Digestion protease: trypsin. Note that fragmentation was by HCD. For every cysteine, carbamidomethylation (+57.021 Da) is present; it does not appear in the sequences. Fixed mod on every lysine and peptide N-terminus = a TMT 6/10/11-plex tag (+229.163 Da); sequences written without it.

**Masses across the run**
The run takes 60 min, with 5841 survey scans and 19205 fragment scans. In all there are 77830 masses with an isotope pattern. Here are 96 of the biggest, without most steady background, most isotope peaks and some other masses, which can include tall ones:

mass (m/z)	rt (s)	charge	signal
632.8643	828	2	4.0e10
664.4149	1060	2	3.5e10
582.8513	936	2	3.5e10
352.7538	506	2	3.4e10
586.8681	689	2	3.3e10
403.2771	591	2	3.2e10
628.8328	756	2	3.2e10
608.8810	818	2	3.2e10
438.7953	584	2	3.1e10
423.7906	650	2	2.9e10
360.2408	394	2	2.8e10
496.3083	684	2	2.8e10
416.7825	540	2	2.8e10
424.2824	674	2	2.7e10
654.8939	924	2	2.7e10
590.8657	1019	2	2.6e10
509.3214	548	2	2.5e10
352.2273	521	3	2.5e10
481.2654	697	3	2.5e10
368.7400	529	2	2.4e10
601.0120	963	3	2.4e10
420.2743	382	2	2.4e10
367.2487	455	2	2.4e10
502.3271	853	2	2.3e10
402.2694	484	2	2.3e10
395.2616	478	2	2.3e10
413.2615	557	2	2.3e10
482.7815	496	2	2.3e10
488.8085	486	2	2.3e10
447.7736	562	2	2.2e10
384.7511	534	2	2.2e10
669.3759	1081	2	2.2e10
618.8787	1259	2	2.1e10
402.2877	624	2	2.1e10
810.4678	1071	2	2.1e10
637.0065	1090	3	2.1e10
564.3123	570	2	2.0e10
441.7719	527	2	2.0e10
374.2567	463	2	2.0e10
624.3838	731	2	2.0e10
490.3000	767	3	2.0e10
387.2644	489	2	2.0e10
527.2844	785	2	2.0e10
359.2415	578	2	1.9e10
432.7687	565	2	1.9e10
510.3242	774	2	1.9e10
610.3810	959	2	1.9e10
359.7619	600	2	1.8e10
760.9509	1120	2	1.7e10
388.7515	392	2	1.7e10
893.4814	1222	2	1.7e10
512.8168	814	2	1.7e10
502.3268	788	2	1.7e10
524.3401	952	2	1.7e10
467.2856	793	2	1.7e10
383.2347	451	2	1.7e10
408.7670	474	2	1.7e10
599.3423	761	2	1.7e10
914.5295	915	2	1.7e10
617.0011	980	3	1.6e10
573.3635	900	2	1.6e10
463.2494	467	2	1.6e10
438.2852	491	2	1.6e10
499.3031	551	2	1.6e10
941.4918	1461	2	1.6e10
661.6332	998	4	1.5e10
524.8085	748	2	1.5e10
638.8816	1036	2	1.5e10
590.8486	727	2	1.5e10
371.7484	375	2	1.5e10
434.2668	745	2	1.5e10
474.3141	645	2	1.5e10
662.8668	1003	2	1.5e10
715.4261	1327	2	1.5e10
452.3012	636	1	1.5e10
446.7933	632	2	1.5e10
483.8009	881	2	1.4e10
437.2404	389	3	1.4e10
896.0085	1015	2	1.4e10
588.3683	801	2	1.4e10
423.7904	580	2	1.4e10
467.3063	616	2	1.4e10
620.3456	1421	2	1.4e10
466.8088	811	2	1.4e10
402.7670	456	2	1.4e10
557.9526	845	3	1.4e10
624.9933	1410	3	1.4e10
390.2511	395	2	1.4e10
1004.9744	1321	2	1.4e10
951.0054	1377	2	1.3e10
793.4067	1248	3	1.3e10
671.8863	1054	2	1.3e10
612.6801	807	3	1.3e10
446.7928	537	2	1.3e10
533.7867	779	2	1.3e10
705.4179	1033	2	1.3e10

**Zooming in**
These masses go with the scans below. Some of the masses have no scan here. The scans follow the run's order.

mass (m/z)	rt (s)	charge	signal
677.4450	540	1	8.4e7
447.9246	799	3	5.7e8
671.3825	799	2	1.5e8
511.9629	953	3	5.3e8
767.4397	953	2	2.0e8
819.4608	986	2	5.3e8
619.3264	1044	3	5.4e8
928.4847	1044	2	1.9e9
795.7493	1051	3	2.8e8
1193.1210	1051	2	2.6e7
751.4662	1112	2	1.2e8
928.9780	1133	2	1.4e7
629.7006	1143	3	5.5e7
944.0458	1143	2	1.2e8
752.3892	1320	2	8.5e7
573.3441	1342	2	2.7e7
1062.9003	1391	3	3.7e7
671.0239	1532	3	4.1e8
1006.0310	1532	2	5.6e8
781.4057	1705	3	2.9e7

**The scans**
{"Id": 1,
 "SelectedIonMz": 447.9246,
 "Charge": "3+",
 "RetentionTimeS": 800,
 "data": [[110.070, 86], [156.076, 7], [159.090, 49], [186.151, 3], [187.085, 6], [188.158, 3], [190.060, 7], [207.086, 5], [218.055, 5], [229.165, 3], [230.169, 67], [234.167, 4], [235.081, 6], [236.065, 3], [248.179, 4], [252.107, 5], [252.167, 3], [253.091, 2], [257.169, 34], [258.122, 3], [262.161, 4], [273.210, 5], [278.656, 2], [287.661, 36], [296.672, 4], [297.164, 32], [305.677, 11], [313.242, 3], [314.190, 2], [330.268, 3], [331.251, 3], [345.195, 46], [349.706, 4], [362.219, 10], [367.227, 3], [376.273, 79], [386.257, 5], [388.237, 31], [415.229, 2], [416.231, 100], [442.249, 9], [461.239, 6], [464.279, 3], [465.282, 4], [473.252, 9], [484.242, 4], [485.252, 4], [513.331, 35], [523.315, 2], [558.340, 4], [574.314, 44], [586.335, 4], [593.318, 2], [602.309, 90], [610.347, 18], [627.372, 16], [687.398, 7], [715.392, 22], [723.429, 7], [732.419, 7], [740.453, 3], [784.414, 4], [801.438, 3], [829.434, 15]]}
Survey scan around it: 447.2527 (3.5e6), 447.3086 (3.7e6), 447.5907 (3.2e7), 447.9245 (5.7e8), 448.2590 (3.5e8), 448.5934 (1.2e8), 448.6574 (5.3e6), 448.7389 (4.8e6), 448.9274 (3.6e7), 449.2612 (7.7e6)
Labelled peaks:
  376.273 y1
  513.331 y2
  257.169 y2^2+
  627.372 y3
  314.190 y3^2+
  740.453 y4
  345.195 b1
  416.231 b2
  602.309 b3
  715.392 b4
  829.434 b5
  610.347 y3-NH3
  305.677 y3-NH3^2+
  723.429 y4-NH3
  362.219 y4-NH3^2+
  388.237 a2
  574.314 a3
  687.398 a4
  801.438 a5
  442.249 prec-NH3^3+
  252.107 NH internal
  258.122 AW internal
  110.070 imm. H
  159.090 imm. W
  230.169 cleaved tag
Peptide call: DAWLNHK
Reliability: 99%
Also possible: none

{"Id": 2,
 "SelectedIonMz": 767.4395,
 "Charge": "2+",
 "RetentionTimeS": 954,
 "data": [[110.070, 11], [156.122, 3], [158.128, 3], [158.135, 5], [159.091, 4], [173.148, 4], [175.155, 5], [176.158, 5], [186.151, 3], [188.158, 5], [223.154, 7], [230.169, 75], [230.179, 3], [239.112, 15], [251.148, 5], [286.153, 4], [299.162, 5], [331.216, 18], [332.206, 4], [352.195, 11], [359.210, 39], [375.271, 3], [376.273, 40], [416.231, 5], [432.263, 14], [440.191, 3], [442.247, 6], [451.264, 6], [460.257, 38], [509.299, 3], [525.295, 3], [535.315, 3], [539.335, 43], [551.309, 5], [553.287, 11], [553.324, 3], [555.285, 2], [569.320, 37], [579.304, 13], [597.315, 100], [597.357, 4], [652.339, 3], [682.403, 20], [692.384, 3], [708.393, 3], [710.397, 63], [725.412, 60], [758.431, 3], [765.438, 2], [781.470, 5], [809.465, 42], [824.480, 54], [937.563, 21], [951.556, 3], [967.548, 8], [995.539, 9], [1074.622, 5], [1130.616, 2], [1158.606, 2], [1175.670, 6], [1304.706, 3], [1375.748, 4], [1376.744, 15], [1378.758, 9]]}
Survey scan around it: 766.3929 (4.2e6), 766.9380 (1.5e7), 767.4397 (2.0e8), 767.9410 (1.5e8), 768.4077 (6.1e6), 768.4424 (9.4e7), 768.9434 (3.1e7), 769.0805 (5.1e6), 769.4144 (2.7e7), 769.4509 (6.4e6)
Labelled peaks:
  376.273 y1
  539.335 y2
  725.412 y3
  824.480 y4
  937.563 y5
  1074.622 y6
  1175.670 y7
  359.210 b1
  460.257 b2
  597.315 b3
  710.397 b4
  809.465 b5
  995.539 b6
  1158.606 b7
  708.393 y3-NH3
  442.247 b2-H2O
  579.304 b3-H2O
  692.384 b4-H2O
  331.216 a1
  432.263 a2
  569.320 a3
  682.403 a4
  781.470 a5
  967.548 a6
  1130.616 a7
  758.431 prec-H2O^2+
  223.154 HI-CO internal
  239.112 TH internal
  251.148 HI internal
  286.153 VW internal
  352.195 THI internal
  451.264 THIV internal
  110.070 imm. H
  159.091 imm. W
  230.169 cleaved tag
Peptide call: ETHIVWYK
Reliability: 99%
Also possible: none

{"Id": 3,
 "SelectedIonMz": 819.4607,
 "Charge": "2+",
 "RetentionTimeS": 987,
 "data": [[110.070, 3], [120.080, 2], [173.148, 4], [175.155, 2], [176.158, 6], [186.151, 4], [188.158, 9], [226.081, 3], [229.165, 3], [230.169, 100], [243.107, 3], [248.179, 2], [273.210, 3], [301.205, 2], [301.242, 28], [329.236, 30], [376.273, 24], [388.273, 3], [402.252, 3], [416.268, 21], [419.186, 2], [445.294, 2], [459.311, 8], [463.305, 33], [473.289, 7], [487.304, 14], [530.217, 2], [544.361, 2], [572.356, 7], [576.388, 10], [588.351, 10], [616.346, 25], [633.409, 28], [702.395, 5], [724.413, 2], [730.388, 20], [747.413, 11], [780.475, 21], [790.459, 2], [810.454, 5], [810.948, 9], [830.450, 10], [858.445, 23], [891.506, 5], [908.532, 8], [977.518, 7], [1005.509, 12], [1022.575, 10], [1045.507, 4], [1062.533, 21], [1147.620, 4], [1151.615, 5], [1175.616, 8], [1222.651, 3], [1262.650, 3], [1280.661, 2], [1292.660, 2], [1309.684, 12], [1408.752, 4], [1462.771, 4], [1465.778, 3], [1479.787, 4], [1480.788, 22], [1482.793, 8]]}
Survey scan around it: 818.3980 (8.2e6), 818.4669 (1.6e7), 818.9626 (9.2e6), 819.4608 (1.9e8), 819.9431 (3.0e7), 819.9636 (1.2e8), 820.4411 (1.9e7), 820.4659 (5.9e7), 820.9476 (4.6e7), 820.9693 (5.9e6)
Labelled peaks:
  376.273 y1
  463.305 y2
  576.388 y3
  633.409 y4
  780.475 y5
  908.532 y6
  1022.575 y7
  1151.615 y8
  1222.651 y9
  1309.684 y10
  329.236 b1
  416.268 b2
  487.304 b3
  616.346 b4
  730.388 b5
  858.445 b6
  1005.509 b7
  1062.533 b8
  1175.616 b9
  1262.650 b10
  445.294 y2-H2O
  891.506 y6-NH3
  1292.660 y10-NH3
  1045.507 b8-NH3
  301.242 a1
  388.273 a2
  459.311 a3
  588.351 a4
  702.395 a5
  830.450 a6
  977.518 a7
  1147.620 a9
  810.454 prec-H2O^2+
  810.948 prec-NH3^2+
  243.107 NQ internal
  120.080 imm. F
  230.169 cleaved tag
Peptide call: VSAENQFGISK
Reliability: 99%
Also possible: none

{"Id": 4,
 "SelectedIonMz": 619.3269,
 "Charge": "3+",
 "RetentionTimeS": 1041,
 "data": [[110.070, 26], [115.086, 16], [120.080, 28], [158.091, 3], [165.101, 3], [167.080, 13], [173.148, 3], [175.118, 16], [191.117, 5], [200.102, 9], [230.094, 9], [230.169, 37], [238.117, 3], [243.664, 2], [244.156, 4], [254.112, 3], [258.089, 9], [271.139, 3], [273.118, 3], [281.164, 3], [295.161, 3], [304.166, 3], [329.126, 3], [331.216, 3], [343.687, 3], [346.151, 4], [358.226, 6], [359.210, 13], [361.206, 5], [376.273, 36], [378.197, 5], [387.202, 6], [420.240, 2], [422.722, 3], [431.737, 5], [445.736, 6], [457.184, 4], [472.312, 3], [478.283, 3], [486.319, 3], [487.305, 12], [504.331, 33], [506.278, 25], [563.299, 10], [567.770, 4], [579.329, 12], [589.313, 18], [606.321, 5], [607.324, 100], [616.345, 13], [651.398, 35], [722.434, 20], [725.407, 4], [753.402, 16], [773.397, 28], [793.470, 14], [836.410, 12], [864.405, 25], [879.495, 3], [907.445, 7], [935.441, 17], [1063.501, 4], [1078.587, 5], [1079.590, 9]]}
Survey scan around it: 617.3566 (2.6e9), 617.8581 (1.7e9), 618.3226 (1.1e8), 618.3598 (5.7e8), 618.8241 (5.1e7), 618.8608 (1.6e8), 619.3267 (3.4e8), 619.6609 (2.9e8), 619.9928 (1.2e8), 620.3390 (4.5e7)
Labelled peaks:
  376.273 y1
  504.331 y2
  651.398 y3
  722.434 y4
  793.470 y5
  359.210 b1
  506.278 b2
  607.324 b3
  864.405 b5
  935.441 b6
  1063.501 b7
  486.319 y2-H2O
  487.305 y2-NH3
  244.156 y2-NH3^2+
  589.313 b3-H2O
  331.216 a1
  478.283 a2
  579.329 a3
  836.410 a5
  907.445 a6
  200.102 AQ internal
  230.094 PC-CO internal
  258.089 PC internal
  271.139 AQA internal
  329.126 PCA internal
  457.184 PCAQ internal
  120.080 imm. F
  230.169 cleaved tag
Peptide call: EFTPCAQAAFQK
Reliability: 99%
Also possible: none

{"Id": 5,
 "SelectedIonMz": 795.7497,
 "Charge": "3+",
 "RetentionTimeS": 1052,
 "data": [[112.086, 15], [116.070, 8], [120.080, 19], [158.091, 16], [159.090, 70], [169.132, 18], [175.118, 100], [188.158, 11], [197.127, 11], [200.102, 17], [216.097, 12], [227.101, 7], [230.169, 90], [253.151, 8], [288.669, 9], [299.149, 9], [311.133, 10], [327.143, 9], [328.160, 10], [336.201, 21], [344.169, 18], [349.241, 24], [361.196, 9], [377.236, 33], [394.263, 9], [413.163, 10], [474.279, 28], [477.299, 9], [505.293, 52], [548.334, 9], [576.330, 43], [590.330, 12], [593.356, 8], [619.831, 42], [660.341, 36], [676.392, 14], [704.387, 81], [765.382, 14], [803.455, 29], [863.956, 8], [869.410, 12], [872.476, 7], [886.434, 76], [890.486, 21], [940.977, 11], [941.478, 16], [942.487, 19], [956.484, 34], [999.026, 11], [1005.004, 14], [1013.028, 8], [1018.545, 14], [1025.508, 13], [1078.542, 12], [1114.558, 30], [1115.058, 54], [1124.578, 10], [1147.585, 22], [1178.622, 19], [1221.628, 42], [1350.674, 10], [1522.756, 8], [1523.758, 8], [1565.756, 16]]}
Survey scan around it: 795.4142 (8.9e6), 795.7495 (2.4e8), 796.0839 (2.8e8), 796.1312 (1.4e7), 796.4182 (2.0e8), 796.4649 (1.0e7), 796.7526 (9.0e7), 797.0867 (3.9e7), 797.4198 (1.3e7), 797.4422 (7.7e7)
Labelled peaks:
  175.118 y1
  361.196 y2
  474.279 y3
  660.341 y5
  886.434 y7
  619.831 y10^2+
  940.977 y16^2+
  1005.004 y17^2+
  377.236 b1
  505.293 b2
  576.330 b3
  704.387 b4
  803.455 b5
  890.486 b6
  1018.545 b7
  1147.585 b8
  956.484 b15^2+
  1013.028 b16^2+
  158.091 y1-NH3
  344.169 y2-NH3
  869.410 y7-NH3
  1025.508 y8-NH3
  1124.578 y9-NH3
  1221.628 y10-NH3
  1350.674 y11-NH3
  1565.756 y13-NH3
  872.476 b6-H2O
  349.241 a1
  477.299 a2
  548.334 a3
  676.392 a4
  169.132 PV-CO internal
  197.127 PV internal
  200.102 QA internal
  216.097 SQ internal
  227.101 EP internal
  328.160 QAQ internal
  413.163 PEGE internal
  112.086 imm. R-NH3
  120.080 imm. F
  159.090 imm. W
  230.169 cleaved tag
  941.478 y16^2+ M+1
Peptide call: FQAQVSQEPVRPEGELWR
Reliability: 99%
Also possible: none

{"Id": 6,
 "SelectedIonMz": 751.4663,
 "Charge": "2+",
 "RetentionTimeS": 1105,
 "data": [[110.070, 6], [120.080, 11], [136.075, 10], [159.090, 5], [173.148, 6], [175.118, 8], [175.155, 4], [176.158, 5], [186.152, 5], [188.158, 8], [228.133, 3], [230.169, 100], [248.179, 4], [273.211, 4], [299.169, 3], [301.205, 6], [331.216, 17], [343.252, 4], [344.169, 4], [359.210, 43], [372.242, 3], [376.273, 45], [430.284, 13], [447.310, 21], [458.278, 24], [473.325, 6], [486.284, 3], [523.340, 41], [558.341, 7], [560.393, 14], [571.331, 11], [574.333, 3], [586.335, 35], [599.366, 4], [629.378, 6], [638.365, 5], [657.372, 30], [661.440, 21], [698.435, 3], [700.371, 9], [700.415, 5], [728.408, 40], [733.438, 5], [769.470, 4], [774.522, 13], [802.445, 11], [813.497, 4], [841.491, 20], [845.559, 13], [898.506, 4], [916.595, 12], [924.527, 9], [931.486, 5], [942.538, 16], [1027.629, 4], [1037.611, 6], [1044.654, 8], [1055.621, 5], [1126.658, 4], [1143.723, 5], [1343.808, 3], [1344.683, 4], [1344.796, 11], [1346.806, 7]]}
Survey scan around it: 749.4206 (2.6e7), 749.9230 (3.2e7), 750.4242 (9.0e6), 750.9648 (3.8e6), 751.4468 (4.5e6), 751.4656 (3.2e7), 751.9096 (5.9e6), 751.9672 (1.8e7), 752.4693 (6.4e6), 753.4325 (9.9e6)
Labelled peaks:
  376.273 y1
  447.310 y2
  560.393 y3
  661.440 y4
  774.522 y5
  845.559 y6
  916.595 y7
  1044.654 y8
  1143.723 y9
  359.210 b1
  458.278 b2
  586.335 b3
  657.372 b4
  728.408 b5
  841.491 b6
  942.538 b7
  1055.621 b8
  1126.658 b9
  1027.629 y8-NH3
  924.527 b7-H2O
  1037.611 b8-H2O
  331.216 a1
  430.284 a2
  558.341 a3
  629.378 a4
  700.415 a5
  813.497 a6
  228.133 VQ internal
  299.169 VQA internal
  230.169 cleaved tag
Peptide call: EVQAALTLAK
Reliability: 99%
Also possible: none

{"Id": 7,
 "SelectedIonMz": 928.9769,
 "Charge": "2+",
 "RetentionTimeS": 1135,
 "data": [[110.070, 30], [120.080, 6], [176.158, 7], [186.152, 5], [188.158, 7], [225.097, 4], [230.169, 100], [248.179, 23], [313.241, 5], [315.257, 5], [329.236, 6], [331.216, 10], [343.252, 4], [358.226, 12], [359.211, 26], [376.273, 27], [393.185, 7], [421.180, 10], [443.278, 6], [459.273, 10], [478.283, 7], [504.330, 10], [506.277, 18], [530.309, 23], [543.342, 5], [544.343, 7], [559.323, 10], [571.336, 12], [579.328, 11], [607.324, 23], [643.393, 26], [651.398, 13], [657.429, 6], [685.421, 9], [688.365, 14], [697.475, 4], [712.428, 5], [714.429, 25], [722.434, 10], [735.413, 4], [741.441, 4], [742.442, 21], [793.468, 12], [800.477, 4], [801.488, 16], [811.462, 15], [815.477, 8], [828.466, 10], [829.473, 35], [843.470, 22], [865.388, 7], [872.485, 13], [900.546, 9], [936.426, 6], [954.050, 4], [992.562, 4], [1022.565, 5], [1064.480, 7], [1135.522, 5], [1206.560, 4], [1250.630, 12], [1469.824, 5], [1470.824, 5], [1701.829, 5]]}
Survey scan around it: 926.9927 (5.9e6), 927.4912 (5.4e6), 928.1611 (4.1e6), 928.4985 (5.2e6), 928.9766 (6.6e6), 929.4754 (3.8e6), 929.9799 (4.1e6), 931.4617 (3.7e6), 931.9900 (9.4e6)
Labelled peaks: none
Peptide call: unidentified

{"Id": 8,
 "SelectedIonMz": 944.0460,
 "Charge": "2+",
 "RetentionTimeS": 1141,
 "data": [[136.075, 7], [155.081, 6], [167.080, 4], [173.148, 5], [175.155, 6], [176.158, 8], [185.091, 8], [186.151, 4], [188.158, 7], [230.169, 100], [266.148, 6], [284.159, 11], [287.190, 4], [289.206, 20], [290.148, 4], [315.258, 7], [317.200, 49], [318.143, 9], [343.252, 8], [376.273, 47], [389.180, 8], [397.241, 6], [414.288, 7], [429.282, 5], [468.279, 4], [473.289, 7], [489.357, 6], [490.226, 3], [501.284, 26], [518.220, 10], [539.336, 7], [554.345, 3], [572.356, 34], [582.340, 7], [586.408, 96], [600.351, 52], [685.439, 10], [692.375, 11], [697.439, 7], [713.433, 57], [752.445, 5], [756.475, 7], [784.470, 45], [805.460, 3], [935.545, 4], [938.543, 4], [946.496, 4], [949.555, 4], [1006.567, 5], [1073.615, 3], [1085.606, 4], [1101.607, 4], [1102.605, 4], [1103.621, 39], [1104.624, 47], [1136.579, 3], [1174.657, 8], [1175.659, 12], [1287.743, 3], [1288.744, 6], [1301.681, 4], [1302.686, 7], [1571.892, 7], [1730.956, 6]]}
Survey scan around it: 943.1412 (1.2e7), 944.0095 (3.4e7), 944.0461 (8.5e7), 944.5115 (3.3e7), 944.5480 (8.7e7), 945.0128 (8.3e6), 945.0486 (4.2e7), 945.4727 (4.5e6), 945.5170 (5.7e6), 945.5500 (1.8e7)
Labelled peaks:
  376.273 y1
  489.357 y2
  586.408 y3
  949.555 y6
  1006.567 y7
  1103.621 y8
  1174.657 y9
  1287.743 y10
  317.200 b1
  501.284 b3
  600.351 b4
  713.433 b5
  784.470 b6
  938.543 b8
  1101.607 b9
  1301.681 b11
  697.439 y4-H2O
  1085.606 y8-H2O
  582.340 b4-H2O
  289.206 a1
  473.289 a3
  572.356 a4
  685.439 a5
  756.475 a6
  1073.615 a9
  155.081 PG internal
  167.080 PS-H2O internal
  185.091 PS internal
  266.148 PSV-H2O internal
  284.159 PSV internal
  318.143 PGY internal
  389.180 APGY internal
  397.241 PSVL internal
  468.279 PSVLA internal
  518.220 PGYAE internal
  136.075 imm. Y
  230.169 cleaved tag
  1102.605 b9 M+1
  1104.624 y8 M+1
  1175.659 y9 M+1
Peptide call: SPSVLAPGYAEPLK
Reliability: 99%
Also possible: none

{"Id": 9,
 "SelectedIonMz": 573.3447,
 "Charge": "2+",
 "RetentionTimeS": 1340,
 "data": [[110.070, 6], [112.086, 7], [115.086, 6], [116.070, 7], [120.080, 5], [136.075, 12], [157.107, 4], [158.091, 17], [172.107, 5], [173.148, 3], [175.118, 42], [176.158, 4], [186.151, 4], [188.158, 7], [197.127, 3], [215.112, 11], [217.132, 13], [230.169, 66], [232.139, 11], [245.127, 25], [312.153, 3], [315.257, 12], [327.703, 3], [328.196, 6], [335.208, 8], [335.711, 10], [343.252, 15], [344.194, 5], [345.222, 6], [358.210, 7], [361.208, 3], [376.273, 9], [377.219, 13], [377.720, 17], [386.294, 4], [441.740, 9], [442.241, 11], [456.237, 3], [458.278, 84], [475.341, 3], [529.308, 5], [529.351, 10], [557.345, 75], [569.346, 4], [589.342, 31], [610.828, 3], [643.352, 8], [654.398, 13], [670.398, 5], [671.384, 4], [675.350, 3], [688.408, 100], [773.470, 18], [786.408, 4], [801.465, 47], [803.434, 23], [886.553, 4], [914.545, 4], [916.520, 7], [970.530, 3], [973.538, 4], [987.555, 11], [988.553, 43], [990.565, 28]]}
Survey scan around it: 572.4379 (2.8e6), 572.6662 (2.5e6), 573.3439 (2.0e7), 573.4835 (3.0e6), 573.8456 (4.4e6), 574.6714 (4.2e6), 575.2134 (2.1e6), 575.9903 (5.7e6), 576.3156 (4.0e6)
Labelled peaks:
  175.118 y1
  232.139 y2
  345.222 y3
  589.342 y5
  688.408 y6
  803.434 y7
  343.252 b1
  458.278 b2
  557.345 b3
  654.398 b4
  801.465 b5
  914.545 b6
  157.107 y1-H2O
  158.091 y1-NH3
  215.112 y2-NH3
  328.196 y3-NH3
  671.384 y6-NH3
  786.408 y7-NH3
  315.257 a1
  529.351 a3
  773.470 a5
  886.553 a6
  197.127 VP internal
  217.132 PF-CO internal
  245.127 PF internal
  312.153 DVP internal
  344.194 VPF internal
  358.210 PFI internal
  112.086 imm. R-NH3
  120.080 imm. F
  230.169 cleaved tag
Peptide call: IDVPFIGR
Reliability: 99%
Also possible: none

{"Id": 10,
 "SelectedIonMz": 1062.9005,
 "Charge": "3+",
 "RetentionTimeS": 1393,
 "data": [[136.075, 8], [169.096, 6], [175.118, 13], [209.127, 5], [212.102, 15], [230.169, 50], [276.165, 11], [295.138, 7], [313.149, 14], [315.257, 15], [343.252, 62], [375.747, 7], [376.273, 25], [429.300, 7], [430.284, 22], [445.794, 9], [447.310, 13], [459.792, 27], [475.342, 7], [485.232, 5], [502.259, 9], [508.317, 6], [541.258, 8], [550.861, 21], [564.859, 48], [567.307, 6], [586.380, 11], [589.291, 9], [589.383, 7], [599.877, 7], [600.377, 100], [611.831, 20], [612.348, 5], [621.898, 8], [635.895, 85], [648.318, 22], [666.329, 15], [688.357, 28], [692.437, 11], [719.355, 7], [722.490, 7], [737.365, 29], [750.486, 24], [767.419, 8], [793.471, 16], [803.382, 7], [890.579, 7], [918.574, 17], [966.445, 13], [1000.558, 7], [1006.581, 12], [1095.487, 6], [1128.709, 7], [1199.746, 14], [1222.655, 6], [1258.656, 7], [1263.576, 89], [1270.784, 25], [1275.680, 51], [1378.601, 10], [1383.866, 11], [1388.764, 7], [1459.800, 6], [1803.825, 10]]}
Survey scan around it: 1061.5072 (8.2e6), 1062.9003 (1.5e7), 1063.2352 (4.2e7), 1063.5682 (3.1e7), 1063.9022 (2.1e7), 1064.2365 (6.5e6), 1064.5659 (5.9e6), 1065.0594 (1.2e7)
Labelled peaks:
  175.118 y1
  276.165 y2
  502.259 y4
  589.291 y5
  688.357 y6
  803.382 y7
  966.445 y8
  1095.487 y9
  1263.576 y11
  1378.601 y12
  1803.825 y16
  750.486 b2
  375.747 b2^2+
  918.574 b4
  459.792 b4^2+
  508.317 b5^2+
  1128.709 b6
  564.859 b6^2+
  1199.746 b7
  600.377 b7^2+
  1270.784 b8
  635.895 b8^2+
  1383.866 b9
  692.437 b9^2+
  485.232 y4-NH3
  722.490 a2
  890.579 a4
  169.096 PA internal
  212.102 PN internal
  295.138 PNT-H2O internal
  313.149 PNT internal
  541.258 PNTLD internal
  136.075 imm. Y
  230.169 cleaved tag
Peptide call: YKPAPLAALPNTLDPAEYDVSPETR
Reliability: 99%
Also possible: none

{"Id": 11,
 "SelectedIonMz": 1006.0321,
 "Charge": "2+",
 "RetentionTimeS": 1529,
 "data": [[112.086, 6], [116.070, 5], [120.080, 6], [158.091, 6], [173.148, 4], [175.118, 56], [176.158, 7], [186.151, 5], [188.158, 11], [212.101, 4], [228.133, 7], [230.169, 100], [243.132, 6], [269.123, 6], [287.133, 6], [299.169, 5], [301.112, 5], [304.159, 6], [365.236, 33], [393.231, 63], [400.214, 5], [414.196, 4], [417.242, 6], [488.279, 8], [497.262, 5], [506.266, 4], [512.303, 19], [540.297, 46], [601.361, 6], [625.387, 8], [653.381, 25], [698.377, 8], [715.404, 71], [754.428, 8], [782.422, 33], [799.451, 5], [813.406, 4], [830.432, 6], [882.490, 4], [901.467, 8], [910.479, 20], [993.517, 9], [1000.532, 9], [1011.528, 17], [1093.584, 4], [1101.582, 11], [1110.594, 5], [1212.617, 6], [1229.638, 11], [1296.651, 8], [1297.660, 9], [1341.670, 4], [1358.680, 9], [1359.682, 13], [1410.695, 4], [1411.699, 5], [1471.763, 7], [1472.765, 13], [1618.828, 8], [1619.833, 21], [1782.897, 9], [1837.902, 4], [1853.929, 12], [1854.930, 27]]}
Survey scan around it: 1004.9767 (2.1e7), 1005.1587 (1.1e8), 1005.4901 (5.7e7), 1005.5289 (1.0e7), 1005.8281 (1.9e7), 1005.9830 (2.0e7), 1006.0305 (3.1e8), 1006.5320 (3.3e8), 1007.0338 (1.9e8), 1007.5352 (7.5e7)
Labelled peaks:
  175.118 y1
  304.159 y2
  417.242 y3
  488.279 y4
  601.361 y5
  715.404 y6
  830.432 y7
  901.467 y8
  1000.532 y9
  1101.582 y10
  1229.638 y11
  1358.680 y12
  1471.763 y13
  1618.828 y14
  393.231 b1
  540.297 b2
  653.381 b3
  782.422 b4
  910.479 b5
  1011.528 b6
  1110.594 b7
  1296.651 b9
  1410.695 b10
  158.091 y1-NH3
  287.133 y2-NH3
  400.214 y3-NH3
  698.377 y6-NH3
  813.406 y7-NH3
  1212.617 y11-NH3
  993.517 b6-H2O
  365.236 a1
  512.303 a2
  625.387 a3
  754.428 a4
  882.490 a5
  228.133 NL internal
  243.132 LE internal
  299.169 NLA internal
  301.112 ADN internal
  414.196 ADNL internal
  112.086 imm. R-NH3
  120.080 imm. F
  230.169 cleaved tag
  1297.660 b9 M+1
  1359.682 y12 M+1
  1411.699 b10 M+1
Peptide call: YFLEQTVADNLALER
Reliability: 99%
Also possible: none

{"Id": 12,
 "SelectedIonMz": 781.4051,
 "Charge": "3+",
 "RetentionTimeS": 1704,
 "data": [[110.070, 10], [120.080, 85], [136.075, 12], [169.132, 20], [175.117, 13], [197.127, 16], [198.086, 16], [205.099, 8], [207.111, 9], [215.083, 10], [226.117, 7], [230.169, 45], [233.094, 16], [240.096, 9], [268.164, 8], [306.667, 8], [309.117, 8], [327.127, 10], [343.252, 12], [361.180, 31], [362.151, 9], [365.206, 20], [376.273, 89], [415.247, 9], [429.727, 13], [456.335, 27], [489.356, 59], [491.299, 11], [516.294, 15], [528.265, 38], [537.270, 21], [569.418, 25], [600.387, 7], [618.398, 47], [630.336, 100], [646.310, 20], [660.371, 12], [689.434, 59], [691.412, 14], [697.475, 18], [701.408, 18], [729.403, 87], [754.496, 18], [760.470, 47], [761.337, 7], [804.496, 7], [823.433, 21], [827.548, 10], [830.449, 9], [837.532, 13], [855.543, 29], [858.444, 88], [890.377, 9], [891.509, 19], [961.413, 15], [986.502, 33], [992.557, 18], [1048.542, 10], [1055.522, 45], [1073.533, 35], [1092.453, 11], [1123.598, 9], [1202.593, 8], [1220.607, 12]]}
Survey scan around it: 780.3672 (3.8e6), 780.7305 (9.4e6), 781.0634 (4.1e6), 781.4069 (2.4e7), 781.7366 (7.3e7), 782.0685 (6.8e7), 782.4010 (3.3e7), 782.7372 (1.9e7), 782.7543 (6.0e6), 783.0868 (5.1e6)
Labelled peaks:
  175.117 y1
  361.180 y3
  646.310 y6
  761.337 y7
  890.377 y8
  961.413 y9
  1092.453 y10
  343.252 b1
  456.335 b2
  569.418 b3
  697.475 b4
  754.496 b5
  855.543 b6
  837.532 b6-H2O
  827.548 a6
  230.169 cleaved tag
Peptide call: ILLQGTPVAQMAEDAVDGER
Reliability: 99%
Also possible: none

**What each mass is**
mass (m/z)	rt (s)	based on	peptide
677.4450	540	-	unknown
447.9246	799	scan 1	DAWLNHK
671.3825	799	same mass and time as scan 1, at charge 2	DAWLNHK
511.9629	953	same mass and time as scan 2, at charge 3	ETHIVWYK
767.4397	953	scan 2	ETHIVWYK
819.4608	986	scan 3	VSAENQFGISK
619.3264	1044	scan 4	EFTPCAQAAFQK
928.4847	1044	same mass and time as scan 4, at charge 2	EFTPCAQAAFQK
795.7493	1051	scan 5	FQAQVSQEPVRPEGELWR
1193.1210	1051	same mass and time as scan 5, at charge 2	FQAQVSQEPVRPEGELWR
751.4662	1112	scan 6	EVQAALTLAK
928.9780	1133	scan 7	unknown
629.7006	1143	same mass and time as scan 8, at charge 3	SPSVLAPGYAEPLK
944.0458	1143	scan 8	SPSVLAPGYAEPLK
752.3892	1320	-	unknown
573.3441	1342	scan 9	IDVPFIGR
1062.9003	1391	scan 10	YKPAPLAALPNTLDPAEYDVSPETR
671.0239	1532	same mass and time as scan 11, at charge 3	YFLEQTVADNLALER
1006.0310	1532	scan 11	YFLEQTVADNLALER
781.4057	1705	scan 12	ILLQGTPVAQMAEDAVDGER